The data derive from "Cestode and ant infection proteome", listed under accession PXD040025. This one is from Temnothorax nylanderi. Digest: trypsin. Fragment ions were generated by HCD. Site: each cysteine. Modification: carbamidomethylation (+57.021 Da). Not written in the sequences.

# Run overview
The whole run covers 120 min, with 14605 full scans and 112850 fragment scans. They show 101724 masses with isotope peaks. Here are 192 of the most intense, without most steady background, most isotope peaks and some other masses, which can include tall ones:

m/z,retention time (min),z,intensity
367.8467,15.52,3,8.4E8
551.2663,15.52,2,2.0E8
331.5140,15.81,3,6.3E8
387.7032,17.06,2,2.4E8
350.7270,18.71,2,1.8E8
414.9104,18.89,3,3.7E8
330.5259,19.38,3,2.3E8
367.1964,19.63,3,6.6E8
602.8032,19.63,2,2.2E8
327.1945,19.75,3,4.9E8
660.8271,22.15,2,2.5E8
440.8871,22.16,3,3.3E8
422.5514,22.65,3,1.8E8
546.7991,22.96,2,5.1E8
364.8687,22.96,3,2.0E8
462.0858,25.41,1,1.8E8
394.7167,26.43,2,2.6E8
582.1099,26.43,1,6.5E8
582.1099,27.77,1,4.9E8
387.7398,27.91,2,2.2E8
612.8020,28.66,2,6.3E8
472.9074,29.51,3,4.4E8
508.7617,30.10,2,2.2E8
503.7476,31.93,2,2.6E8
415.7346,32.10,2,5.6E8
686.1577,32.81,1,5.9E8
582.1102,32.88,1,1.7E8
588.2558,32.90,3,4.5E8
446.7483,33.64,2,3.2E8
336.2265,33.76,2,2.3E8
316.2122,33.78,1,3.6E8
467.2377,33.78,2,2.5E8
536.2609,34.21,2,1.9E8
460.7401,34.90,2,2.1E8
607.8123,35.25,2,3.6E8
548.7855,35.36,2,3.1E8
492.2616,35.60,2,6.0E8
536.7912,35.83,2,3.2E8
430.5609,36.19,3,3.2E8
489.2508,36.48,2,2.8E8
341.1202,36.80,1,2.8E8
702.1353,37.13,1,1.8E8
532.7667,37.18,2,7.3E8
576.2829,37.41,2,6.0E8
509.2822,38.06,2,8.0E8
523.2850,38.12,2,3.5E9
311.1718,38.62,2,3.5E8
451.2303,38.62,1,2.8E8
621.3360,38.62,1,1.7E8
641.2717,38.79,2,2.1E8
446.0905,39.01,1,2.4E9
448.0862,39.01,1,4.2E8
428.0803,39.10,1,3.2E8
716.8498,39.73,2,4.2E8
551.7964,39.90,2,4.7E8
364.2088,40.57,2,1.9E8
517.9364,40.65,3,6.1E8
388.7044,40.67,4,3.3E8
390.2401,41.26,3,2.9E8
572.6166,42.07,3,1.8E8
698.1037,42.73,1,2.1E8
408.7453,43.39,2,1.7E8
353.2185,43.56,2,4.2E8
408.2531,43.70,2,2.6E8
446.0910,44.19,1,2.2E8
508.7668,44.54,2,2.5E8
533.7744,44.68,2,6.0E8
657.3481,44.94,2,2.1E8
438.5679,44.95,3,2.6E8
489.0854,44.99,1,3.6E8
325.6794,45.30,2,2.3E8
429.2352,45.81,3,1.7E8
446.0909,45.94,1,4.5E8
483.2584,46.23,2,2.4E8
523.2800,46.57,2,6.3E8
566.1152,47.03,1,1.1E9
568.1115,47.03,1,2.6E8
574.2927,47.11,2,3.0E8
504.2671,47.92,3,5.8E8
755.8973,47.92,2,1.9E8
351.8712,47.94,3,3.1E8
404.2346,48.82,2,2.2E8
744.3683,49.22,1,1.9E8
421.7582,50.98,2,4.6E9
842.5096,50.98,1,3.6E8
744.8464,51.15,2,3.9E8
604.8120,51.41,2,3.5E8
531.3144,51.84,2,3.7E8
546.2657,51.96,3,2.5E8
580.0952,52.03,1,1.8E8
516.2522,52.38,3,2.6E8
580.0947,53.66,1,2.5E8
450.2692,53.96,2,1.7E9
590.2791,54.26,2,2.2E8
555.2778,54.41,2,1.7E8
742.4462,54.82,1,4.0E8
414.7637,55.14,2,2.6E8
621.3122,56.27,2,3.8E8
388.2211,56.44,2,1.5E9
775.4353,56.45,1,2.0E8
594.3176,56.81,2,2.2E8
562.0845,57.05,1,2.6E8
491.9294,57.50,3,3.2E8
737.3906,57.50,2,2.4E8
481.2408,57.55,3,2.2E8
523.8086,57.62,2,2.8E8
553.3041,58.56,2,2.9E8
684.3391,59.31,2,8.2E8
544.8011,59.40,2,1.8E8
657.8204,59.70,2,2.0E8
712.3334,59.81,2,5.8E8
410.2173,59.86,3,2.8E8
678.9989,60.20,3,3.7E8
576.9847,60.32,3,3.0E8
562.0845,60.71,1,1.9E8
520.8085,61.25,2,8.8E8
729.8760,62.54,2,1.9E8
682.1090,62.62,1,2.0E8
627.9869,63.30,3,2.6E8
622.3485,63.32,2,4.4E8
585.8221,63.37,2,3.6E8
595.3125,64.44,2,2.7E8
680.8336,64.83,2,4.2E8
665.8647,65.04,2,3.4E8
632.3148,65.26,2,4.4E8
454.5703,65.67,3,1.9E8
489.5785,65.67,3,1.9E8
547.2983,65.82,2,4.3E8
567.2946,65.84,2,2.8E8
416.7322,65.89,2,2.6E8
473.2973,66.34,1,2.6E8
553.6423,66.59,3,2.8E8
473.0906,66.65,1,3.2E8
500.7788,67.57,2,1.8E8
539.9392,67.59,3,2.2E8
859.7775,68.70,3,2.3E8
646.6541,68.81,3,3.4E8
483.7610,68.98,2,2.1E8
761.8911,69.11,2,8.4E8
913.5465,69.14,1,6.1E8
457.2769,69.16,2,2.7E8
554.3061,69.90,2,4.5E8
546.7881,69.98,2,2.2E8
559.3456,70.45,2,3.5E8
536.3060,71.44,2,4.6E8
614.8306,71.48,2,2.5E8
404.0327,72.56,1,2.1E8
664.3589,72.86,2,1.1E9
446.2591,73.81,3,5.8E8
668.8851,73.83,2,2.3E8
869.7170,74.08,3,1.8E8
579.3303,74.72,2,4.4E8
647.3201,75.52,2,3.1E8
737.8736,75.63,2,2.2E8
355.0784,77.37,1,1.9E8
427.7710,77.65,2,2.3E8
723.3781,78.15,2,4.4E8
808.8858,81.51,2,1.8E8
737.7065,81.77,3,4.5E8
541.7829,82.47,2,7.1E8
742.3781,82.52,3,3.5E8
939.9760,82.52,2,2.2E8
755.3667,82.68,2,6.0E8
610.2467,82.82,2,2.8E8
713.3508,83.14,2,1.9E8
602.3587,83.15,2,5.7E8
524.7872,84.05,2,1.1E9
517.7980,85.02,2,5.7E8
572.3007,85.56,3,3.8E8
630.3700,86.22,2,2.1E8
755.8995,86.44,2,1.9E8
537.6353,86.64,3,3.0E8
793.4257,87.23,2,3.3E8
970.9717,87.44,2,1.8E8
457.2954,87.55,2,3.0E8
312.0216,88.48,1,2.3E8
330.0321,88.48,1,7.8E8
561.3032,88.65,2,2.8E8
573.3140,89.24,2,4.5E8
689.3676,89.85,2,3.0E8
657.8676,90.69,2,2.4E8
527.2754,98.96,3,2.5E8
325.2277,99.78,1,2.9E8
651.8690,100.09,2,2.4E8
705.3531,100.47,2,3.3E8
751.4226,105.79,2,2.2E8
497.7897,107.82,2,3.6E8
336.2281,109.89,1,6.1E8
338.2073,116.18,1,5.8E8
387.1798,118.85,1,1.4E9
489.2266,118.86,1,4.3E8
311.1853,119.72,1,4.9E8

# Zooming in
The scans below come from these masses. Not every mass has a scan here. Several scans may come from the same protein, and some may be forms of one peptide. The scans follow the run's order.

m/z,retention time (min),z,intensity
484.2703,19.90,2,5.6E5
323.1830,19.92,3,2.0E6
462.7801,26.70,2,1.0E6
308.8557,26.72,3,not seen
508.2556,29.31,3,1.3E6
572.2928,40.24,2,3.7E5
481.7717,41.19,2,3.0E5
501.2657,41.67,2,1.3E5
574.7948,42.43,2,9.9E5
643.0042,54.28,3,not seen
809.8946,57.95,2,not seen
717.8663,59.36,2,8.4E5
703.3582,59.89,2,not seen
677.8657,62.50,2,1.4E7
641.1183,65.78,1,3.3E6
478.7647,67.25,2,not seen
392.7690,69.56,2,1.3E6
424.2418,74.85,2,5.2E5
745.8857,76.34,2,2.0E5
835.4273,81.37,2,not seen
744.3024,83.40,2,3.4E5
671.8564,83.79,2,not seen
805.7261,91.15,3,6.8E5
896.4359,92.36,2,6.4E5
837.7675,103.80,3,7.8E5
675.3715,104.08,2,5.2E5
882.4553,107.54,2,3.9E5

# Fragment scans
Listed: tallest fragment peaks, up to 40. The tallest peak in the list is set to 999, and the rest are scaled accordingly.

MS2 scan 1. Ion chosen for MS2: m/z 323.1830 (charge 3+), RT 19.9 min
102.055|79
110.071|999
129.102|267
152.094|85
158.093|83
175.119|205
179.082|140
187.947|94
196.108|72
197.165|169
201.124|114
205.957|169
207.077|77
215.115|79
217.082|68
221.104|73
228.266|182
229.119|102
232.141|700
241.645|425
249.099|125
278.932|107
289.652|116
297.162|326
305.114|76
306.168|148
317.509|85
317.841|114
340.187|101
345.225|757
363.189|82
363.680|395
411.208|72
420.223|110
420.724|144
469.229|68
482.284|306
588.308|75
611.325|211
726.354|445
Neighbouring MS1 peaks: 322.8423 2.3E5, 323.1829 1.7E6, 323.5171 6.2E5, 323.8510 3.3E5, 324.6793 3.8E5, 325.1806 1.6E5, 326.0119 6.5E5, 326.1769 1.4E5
Marked peaks:
175.119 y1
232.141 y2
345.225 y3
482.284 y4
241.645 y4++
611.325 y5
306.168 y5++
726.354 y6
363.680 y6++
420.223 y7++
158.093 y1-NH3
215.115 y2-NH3
297.162 y5-H2O++
340.187 b3-NH3
469.229 b4-NH3
317.509 prec-NH3+++
201.124 internal ID-CO
229.119 internal ID
102.055 imm E
110.071 imm H
Best match: KIDEHLGR
P(correct): 0.99

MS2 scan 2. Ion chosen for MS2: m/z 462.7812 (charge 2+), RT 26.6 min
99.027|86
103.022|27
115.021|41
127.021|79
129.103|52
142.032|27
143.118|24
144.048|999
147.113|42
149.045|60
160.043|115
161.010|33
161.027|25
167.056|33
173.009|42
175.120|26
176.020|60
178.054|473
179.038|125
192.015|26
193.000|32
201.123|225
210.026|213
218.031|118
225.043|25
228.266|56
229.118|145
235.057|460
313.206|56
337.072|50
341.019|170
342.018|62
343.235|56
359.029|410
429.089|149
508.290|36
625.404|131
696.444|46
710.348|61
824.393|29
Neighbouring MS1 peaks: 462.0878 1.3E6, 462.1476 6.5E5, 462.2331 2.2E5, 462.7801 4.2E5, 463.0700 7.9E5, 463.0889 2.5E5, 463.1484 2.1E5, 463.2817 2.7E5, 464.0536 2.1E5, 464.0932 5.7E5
Marked peaks:
147.113 y1
343.235 y3
625.404 y6
313.206 y6++
696.444 y7
229.118 b2
129.103 y1-H2O
201.123 a2
Best match: DLAPGKPVK
P(correct): 0.90

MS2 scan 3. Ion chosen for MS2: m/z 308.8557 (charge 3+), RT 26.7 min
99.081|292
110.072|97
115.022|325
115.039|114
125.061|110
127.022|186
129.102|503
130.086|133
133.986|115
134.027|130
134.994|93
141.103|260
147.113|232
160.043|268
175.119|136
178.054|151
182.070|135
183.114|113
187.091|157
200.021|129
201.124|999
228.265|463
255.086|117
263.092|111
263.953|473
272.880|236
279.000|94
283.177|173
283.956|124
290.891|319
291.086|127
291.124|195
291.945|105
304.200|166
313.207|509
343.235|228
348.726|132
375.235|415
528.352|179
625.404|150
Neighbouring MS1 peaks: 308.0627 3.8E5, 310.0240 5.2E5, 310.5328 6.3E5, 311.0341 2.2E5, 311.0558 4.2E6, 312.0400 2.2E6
Same neutral mass as scan 2, at another charge and at about the same time. Recurring here: that scan's y1, y3, y6 and y6++.
Marked peaks:
147.113 y1
343.235 y3
528.352 y5
625.404 y6
313.207 y6++
348.726 y7++
129.102 y1-H2O
130.086 y1-NH3
201.124 a2
283.177 internal PGK
Best match: DLAPGKPVK
P(correct): 0.99

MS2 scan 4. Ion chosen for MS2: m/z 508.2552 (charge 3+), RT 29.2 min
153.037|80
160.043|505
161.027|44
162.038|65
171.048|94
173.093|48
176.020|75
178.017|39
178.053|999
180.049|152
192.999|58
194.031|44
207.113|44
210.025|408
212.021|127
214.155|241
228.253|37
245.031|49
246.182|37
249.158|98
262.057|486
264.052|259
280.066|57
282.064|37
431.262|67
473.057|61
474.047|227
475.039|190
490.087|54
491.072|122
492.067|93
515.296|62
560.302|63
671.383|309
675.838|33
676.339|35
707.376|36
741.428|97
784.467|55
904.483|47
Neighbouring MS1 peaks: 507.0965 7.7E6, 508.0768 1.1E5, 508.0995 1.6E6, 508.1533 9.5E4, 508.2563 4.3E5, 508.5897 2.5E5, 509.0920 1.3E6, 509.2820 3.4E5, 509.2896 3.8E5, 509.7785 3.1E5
Marked peaks:
246.182 y2
431.262 y4
560.302 y5
707.376 y6
675.838 y11++
173.093 b2
676.339 y11++ isotope
Best match: ATQREETFEGQVK
P(correct): 0.80

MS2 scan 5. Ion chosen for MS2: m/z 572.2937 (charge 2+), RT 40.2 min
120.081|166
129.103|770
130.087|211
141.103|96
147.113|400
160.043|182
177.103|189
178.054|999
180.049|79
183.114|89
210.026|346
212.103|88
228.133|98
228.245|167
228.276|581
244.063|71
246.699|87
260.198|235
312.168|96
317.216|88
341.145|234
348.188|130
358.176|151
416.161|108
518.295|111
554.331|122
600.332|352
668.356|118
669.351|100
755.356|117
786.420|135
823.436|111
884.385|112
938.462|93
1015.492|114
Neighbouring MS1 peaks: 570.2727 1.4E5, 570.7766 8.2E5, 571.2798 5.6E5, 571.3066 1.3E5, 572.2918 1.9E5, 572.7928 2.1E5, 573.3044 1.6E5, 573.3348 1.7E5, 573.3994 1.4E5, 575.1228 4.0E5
Marked peaks:
147.113 y1
260.198 y2
600.332 y5
786.420 y6
1015.492 y8
358.176 b3
755.356 b6
884.385 b7
129.103 y1-H2O
130.087 y1-NH3
341.145 b3-NH3
416.161 internal NDW
Best match: KNDWPNEIK
P(correct): 0.99

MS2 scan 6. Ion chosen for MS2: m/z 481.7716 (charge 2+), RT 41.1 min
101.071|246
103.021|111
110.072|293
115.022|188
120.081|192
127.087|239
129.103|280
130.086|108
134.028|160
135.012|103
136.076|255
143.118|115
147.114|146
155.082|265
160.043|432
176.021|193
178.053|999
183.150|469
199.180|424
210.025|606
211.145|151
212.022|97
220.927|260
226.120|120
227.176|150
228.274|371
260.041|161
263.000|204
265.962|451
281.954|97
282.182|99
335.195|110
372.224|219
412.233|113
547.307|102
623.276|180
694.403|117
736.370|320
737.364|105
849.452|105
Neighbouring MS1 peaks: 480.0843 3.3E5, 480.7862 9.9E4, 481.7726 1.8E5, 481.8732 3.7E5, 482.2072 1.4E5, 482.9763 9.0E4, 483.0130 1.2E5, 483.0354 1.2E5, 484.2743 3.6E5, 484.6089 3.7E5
Marked peaks:
147.114 y1
335.195 y3
623.276 y5
736.370 y6
849.452 y7
227.176 b2
129.103 y1-H2O
130.086 y1-NH3
199.180 a2
101.071 imm Q
Best match: ILLCQTSK
P(correct): 0.98

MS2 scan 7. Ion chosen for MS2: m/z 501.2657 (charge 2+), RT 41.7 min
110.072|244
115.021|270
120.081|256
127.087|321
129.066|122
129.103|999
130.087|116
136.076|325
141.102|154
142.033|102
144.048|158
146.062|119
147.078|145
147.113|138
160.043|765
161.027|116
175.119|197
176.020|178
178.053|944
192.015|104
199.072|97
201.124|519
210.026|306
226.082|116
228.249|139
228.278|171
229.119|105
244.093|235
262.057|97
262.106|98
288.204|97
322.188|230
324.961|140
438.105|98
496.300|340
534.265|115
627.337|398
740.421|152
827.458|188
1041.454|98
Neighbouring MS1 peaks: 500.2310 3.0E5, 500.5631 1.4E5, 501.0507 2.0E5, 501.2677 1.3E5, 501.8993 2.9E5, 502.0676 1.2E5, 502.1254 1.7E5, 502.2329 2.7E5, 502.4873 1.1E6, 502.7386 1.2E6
Marked peaks:
175.119 y1
288.204 y2
496.300 y4
627.337 y5
740.421 y6
827.458 y7
262.106 b3
244.093 b3-H2O
147.078 a2
322.188 internal AHL
110.072 imm H
Best match: SSSLMAHLR
P(correct): 0.99

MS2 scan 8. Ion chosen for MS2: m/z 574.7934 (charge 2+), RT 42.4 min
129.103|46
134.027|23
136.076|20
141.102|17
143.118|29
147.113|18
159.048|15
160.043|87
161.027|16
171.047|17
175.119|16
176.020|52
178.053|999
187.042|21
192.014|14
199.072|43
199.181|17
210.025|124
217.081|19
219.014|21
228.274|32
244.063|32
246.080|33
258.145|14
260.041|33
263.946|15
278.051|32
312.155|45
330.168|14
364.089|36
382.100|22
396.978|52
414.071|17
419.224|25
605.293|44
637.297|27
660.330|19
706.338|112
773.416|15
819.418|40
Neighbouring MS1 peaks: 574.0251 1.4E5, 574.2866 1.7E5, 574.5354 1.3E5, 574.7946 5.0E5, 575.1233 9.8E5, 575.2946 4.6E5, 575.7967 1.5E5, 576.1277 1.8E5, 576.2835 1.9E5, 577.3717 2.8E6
Marked peaks:
147.113 y1
419.224 y4
605.293 y6
706.338 y7
819.418 y8
217.081 b2
330.168 b3
129.103 y1-H2O
199.072 b2-H2O
312.155 b3-H2O
Best match: ESLLTADSNAK
P(correct): 0.99

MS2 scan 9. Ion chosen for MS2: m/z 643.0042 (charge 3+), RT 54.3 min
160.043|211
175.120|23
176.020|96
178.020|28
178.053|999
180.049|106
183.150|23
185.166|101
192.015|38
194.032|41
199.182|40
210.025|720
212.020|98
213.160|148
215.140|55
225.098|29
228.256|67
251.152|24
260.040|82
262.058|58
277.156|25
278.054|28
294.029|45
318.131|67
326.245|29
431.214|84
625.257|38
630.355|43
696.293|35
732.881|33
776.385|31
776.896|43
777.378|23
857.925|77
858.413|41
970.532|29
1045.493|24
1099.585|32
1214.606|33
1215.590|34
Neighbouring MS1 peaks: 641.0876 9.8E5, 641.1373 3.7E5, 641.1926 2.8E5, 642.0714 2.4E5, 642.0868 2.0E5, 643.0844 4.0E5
Marked peaks:
175.120 y1
630.355 y5
970.532 y8
1099.585 y9
1214.606 y10
732.881 y12++
776.385 y13++
857.925 y14++
213.160 b2
185.166 a2
Best match: VLYSHLDEPDKQDIVR
P(correct): 0.90

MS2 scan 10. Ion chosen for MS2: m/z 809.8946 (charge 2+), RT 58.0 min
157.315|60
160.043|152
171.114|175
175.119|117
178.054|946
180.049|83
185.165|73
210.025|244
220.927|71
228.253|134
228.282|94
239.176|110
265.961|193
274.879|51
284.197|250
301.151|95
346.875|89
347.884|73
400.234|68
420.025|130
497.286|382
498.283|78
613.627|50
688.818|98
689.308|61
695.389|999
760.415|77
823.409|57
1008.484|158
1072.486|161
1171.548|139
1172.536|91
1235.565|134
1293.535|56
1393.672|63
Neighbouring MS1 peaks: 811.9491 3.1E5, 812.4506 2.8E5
Marked peaks: no ion series assigned
Best match: no reliable match

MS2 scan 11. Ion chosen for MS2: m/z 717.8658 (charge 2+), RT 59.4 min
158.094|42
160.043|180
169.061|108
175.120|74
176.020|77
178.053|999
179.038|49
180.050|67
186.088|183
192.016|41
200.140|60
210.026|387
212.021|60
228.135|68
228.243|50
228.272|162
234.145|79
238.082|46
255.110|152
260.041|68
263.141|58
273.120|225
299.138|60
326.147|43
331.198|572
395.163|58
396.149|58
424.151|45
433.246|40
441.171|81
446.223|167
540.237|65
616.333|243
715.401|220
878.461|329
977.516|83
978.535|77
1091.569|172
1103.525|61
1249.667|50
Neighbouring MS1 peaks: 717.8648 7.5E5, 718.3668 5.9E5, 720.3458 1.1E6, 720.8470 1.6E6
Marked peaks:
234.145 y2
331.198 y3
446.223 y4
616.333 y6
715.401 y7
878.461 y8
977.516 y9
1091.569 y10
1249.667 y12
186.088 b2
273.120 b3
169.061 b2-NH3
255.110 b3-H2O
326.147 b4-H2O
441.171 b5-NH3
540.237 b6-NH3
158.094 a2
263.141 internal VY
433.246 internal YVGI
Best match: ANSANVYVGIDPSK
P(correct): 0.99

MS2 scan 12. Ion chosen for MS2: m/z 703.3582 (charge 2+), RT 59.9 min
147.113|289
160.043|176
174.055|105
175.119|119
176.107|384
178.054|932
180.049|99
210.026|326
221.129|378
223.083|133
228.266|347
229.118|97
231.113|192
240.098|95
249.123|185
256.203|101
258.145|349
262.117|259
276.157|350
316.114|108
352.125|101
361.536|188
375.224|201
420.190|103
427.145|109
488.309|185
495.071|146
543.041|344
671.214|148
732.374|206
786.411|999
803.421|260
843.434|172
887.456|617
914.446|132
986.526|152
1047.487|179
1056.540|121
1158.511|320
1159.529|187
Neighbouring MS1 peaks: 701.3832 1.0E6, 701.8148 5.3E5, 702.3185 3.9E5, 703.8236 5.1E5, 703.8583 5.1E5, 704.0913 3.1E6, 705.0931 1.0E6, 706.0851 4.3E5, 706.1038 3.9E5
Marked peaks:
175.119 y1
786.411 y7
887.456 y8
986.526 y9
420.190 b4
Best match: SAFNVTPGSEQIR
P(correct): 0.90

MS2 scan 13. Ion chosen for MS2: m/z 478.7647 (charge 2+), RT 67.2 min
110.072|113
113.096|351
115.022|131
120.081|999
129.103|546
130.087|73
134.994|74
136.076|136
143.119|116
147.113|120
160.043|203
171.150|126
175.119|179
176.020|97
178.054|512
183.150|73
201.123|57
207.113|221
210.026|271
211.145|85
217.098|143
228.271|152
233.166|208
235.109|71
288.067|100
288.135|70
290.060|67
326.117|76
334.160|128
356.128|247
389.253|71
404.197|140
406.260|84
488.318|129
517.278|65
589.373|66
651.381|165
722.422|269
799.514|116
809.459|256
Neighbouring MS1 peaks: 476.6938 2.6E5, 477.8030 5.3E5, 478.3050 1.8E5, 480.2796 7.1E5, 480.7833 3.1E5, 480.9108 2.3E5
Marked peaks:
175.119 y1
389.253 y3
488.318 y4
651.381 y5
722.422 y6
809.459 y7
235.109 b2
217.098 b2-H2O
288.135 b3-H2O
207.113 a2
120.081 imm F
136.076 imm Y
Best match: FSAYVTLR
P(correct): 0.99

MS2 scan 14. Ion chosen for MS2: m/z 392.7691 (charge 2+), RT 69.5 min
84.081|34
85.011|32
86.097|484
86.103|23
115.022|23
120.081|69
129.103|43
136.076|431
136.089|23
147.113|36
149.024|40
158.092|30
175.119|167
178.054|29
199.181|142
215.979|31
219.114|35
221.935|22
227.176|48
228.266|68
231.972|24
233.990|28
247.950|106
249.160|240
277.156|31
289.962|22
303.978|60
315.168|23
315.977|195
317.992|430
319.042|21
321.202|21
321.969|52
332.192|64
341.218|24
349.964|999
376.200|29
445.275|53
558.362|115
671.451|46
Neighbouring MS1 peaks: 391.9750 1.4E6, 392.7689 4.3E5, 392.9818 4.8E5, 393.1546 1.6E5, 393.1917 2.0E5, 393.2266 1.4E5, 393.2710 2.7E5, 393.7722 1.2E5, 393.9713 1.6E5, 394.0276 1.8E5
Marked peaks:
147.113 y1
332.192 y3
445.275 y4
558.362 y5
671.451 y6
227.176 b2
129.103 y1-H2O
315.168 y3-NH3
199.181 a2
341.218 internal LLN
84.081 imm K-NH3
86.097 imm L/I
Best match: LLLLNAK
P(correct): 0.95

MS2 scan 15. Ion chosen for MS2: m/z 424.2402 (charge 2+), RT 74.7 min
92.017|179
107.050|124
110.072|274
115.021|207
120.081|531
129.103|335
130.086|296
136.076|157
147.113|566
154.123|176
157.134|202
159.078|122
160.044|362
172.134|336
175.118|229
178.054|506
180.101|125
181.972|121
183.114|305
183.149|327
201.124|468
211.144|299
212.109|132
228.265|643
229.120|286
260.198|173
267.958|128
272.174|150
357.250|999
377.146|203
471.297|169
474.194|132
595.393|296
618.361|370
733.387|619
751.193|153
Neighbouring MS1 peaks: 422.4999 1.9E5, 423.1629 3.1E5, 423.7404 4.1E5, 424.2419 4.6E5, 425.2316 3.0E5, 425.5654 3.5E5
Marked peaks:
147.113 y1
260.198 y2
357.250 y3
471.297 y4
618.361 y5
733.387 y6
229.120 b2
129.103 y1-H2O
130.086 y1-NH3
201.124 a2
183.149 internal PL-CO
211.144 internal PL
377.146 internal DFN
120.081 imm F
Best match: LDFNPLK with an M+1 precursor
P(correct): 0.99

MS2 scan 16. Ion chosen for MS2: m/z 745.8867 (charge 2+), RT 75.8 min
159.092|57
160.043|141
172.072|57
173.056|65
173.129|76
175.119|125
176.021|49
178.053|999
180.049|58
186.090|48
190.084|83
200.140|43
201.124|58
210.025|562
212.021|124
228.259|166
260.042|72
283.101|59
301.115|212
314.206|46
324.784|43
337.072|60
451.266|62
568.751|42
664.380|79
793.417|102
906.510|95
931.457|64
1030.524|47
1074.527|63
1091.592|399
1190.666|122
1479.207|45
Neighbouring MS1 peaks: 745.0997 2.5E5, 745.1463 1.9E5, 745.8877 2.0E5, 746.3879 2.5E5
Marked peaks:
175.119 y1
451.266 y3
664.380 y5
793.417 y6
906.510 y7
1091.592 y9
1190.666 y10
173.056 b2
301.115 b3
283.101 b3-H2O
Best match: DGQVGQLENVYIR
P(correct): 0.99

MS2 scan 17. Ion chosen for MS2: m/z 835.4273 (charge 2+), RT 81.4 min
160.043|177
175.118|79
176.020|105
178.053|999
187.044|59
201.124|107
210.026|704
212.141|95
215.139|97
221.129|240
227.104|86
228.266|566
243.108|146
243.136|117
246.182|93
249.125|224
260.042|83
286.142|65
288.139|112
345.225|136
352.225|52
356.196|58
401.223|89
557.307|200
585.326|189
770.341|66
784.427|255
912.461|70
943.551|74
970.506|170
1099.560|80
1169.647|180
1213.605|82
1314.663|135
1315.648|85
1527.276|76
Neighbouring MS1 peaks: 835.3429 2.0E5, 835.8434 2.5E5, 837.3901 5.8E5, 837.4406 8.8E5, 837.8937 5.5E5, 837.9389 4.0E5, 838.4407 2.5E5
Marked peaks:
175.118 y1
345.225 y3
557.307 y5
784.427 y8
970.506 y9
1099.560 y10
1213.605 y11
1314.663 y12
243.108 b2
356.196 b3
286.142 internal DVA
Best match: NQLTNEWGAVPDVAR
P(correct): 0.90

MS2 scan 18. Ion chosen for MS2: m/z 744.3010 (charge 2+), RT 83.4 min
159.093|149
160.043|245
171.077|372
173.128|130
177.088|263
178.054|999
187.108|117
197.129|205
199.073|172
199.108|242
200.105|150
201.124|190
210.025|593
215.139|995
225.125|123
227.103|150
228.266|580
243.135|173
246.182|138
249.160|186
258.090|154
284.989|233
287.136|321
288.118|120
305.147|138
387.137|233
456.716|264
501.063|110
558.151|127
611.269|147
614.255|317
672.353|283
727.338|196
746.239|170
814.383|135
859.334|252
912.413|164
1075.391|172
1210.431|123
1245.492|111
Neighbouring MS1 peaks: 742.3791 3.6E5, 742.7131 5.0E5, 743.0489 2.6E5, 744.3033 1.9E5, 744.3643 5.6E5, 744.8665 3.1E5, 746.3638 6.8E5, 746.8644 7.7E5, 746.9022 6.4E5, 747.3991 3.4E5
Marked peaks: no ion series assigned
Best match: unidentified

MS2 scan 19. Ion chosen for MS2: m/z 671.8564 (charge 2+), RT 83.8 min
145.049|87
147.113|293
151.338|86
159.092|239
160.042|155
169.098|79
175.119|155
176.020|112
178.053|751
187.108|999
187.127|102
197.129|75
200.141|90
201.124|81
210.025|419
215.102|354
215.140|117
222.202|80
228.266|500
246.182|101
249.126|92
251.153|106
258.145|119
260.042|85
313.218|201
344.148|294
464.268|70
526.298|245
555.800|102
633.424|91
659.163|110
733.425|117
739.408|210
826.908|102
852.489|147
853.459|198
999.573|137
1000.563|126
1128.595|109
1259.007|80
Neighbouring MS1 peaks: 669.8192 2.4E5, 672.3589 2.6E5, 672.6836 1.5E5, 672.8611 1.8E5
Marked peaks:
147.113 y1
526.298 y4
739.408 y6
852.489 y7
999.573 y8
1128.595 y9
215.102 b2
344.148 b3
258.145 y2-H2O
555.800 y9-H2O++
187.108 a2
Best match: DVEFLNVHLEK
P(correct): 0.99

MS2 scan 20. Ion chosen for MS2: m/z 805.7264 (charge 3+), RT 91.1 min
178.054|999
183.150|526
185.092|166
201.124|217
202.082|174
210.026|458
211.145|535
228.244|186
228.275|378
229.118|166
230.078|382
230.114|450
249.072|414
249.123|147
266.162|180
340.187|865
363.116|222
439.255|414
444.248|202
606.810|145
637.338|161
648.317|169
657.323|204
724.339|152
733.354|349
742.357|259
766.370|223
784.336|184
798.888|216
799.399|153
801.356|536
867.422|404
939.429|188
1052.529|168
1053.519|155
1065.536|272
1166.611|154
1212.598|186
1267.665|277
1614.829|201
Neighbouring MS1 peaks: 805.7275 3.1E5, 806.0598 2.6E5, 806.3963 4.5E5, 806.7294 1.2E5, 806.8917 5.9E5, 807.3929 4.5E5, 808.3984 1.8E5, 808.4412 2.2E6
Marked peaks:
249.072 y2
363.116 y3
801.356 y7
266.162 b2
637.338 b5
766.370 b6
867.422 b7
1065.536 b9
1212.598 b10
606.810 b10++
657.323 b11++
1614.829 b14
784.336 y7-NH3
648.317 b11-H2O++
742.357 b13-H2O++
798.888 b14-H2O++
799.399 b14-NH3++
340.187 internal PIE
439.255 internal PIEV
Best match: KHEELETPTFTTSIPIEVNDD
P(correct): 0.99

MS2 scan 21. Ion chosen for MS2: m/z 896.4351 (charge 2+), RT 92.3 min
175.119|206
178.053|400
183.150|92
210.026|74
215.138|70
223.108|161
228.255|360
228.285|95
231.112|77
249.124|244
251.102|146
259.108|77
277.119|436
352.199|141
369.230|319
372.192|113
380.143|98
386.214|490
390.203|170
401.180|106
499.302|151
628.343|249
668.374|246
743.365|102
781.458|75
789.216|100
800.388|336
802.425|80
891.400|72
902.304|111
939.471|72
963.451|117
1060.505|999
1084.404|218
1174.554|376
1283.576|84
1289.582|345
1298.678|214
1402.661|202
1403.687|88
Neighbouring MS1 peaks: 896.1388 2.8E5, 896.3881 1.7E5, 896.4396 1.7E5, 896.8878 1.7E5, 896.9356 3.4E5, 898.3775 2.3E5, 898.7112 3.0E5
Marked peaks:
175.119 y1
386.214 y3
499.302 y4
628.343 y5
743.365 y6
800.388 y7
963.451 y8
1060.505 y9
1174.554 y10
1289.582 y11
1402.661 y12
277.119 b2
390.203 b3
259.108 b2-H2O
372.192 b3-H2O
249.124 a2
Best match: EFLLDNPYGDELPNR
P(correct): 0.99

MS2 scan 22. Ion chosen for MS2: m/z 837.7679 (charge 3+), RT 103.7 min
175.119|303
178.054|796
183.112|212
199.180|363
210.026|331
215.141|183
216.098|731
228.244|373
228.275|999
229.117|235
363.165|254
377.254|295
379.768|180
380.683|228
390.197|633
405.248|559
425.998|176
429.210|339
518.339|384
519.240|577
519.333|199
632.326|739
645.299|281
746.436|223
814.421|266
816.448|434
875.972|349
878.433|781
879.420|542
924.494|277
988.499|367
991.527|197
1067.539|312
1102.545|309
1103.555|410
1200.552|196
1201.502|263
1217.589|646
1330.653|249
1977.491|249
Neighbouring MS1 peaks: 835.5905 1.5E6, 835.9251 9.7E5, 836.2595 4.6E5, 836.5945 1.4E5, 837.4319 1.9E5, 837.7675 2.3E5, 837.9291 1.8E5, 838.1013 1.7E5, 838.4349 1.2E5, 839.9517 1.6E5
Marked peaks:
390.197 y3
519.240 y4
632.326 y5
816.448 y7
988.499 y9
1102.545 y10
1330.653 y12
875.972 y16++
924.494 y17++
216.098 b2
363.165 b3
1067.539 b10
1200.552 y11-NH3
645.299 b6-H2O
405.248 internal PPPI
1103.555 y10 isotope
Best match: TNFQATPPPILIDNGDAILENEK with an M+1 precursor
P(correct): 0.99

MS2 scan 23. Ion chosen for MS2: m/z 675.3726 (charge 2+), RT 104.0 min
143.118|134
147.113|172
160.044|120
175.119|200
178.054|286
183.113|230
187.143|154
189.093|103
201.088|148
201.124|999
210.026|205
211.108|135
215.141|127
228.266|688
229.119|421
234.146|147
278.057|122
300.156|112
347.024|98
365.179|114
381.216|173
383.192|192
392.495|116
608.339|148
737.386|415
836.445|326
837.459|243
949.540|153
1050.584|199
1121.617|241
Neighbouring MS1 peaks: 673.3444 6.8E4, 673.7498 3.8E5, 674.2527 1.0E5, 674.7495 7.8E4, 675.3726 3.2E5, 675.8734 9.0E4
Marked peaks:
147.113 y1
234.146 y2
381.216 y3
608.339 y5
737.386 y6
836.445 y7
949.540 y8
1050.584 y9
1121.617 y10
229.119 b2
300.156 b3
211.108 b2-H2O
383.192 b4-H2O
201.124 a2
187.143 internal TL-CO
215.141 internal TL
Best match: EVATLVENLFSK
P(correct): 0.99

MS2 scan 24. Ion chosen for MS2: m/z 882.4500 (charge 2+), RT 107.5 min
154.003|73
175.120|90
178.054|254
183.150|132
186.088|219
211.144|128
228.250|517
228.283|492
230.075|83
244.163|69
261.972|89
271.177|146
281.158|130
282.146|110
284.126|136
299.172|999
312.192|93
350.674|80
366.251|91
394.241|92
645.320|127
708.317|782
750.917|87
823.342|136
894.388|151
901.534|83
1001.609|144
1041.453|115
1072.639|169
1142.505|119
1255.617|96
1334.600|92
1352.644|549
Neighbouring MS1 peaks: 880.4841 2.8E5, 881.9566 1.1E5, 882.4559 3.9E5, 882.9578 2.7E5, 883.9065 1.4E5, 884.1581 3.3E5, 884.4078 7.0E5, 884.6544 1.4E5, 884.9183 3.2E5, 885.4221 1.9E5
Marked peaks:
708.317 y6
823.342 y7
894.388 y8
1041.453 y9
1142.505 y10
1352.644 y12
186.088 b2
299.172 b3
281.158 b3-H2O
282.146 b3-NH3
394.241 b4-H2O
271.177 a3
183.150 internal LP-CO
211.144 internal LP
284.126 internal ADP
312.192 internal PLT
Best match: QGLLPLTFADPADYDK
P(correct): 0.99

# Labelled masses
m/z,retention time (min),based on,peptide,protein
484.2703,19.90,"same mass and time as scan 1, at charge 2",KIDEHLGR,Chloride intracellular channel exc-4 (A0A6J1Q9E3)
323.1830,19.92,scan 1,KIDEHLGR,Chloride intracellular channel exc-4 (A0A6J1Q9E3)
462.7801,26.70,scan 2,DLAPGKPVK,"Aconitate hydratase, mitochondrial (A0A6J1RF44)"
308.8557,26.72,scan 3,DLAPGKPVK,"Aconitate hydratase, mitochondrial (A0A6J1RF44)"
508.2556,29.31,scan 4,ATQREETFEGQVK (uncertain),"Tropomyosin-1 (A0A4S2KVD6), if the peptide is right"
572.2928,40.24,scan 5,KNDWPNEIK,"Aconitate hydratase, mitochondrial (A0A6J1RF44)"
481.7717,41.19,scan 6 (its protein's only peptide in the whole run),ILLCQTSK,NADH dehydrogenase [ubiquinone] 1 alpha subcomplex subunit 2 (A0A6J1PVZ2) (rests on one peptide)
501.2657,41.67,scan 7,SSSLMAHLR,Chloride intracellular channel exc-4 (A0A6J1Q9E3)
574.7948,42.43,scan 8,ESLLTADSNAK,"Aconitate hydratase, mitochondrial (A0A6J1RF44)"
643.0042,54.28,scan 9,VLYSHLDEPDKQDIVR,"Aconitate hydratase, mitochondrial (A0A6J1RF44)"
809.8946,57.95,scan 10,unlabelled,-
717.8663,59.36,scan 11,ANSANVYVGIDPSK,60S ribosomal protein L26 (A0A6J1Q085)
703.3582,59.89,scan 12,SAFNVTPGSEQIR,"Aconitate hydratase, mitochondrial (A0A6J1RF44)"
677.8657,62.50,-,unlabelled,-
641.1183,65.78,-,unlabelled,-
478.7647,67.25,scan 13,FSAYVTLR,60S ribosomal protein L13 (A0A6J1RE50)
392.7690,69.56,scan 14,LLLLNAK,Chloride intracellular channel exc-4 (A0A6J1Q9E3)
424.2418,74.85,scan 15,LDFNPLK with an M+1 precursor,"Aconitate hydratase, mitochondrial (A0A6J1RF44)"
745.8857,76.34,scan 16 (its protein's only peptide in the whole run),DGQVGQLENVYIR,Small nuclear ribonucleoprotein Sm D3 (A0A4S2KXX4) (rests on one peptide)
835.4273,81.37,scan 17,NQLTNEWGAVPDVAR,"Aconitate hydratase, mitochondrial (A0A6J1RF44)"
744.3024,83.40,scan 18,unlabelled,-
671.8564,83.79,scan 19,DVEFLNVHLEK,Obg-like ATPase 1 (A0A6J1PWR7)
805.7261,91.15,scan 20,KHEELETPTFTTSIPIEVNDD,Chloride intracellular channel exc-4 (A0A6J1Q9E3)
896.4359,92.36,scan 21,EFLLDNPYGDELPNR,"Aconitate hydratase, mitochondrial (A0A6J1RF44)"
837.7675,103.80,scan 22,TNFQATPPPILIDNGDAILENEK with an M+1 precursor,Chloride intracellular channel exc-4 (A0A6J1Q9E3)
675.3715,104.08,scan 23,EVATLVENLFSK,Chloride intracellular channel exc-4 (A0A6J1Q9E3)
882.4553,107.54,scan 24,QGLLPLTFADPADYDK,"Aconitate hydratase, mitochondrial (A0A6J1RF44)"

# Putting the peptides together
- Scans 1, 7, 14, 20, 22 and 23: 6 peptides of Chloride intracellular channel exc-4 (LOC112458516, A0A6J1Q9E3, Temnothorax curvispinosus). These scans cover residues 72-94, 115-126, 129-135, 143-159 and 240-260 of its 260 residues.
- Scans 2, 3, 5, 8, 9, 12, 15, 17, 21 and 24: 9 peptides of Aconitate hydratase, mitochondrial (LOC112468433, A0A6J1RF44, Temnothorax curvispinosus). These scans cover residues 74-89, 329-339, 376-384, 418-430, 511-517, 527-541, 640-654, 708-723 and 737-745 of its 789 residues.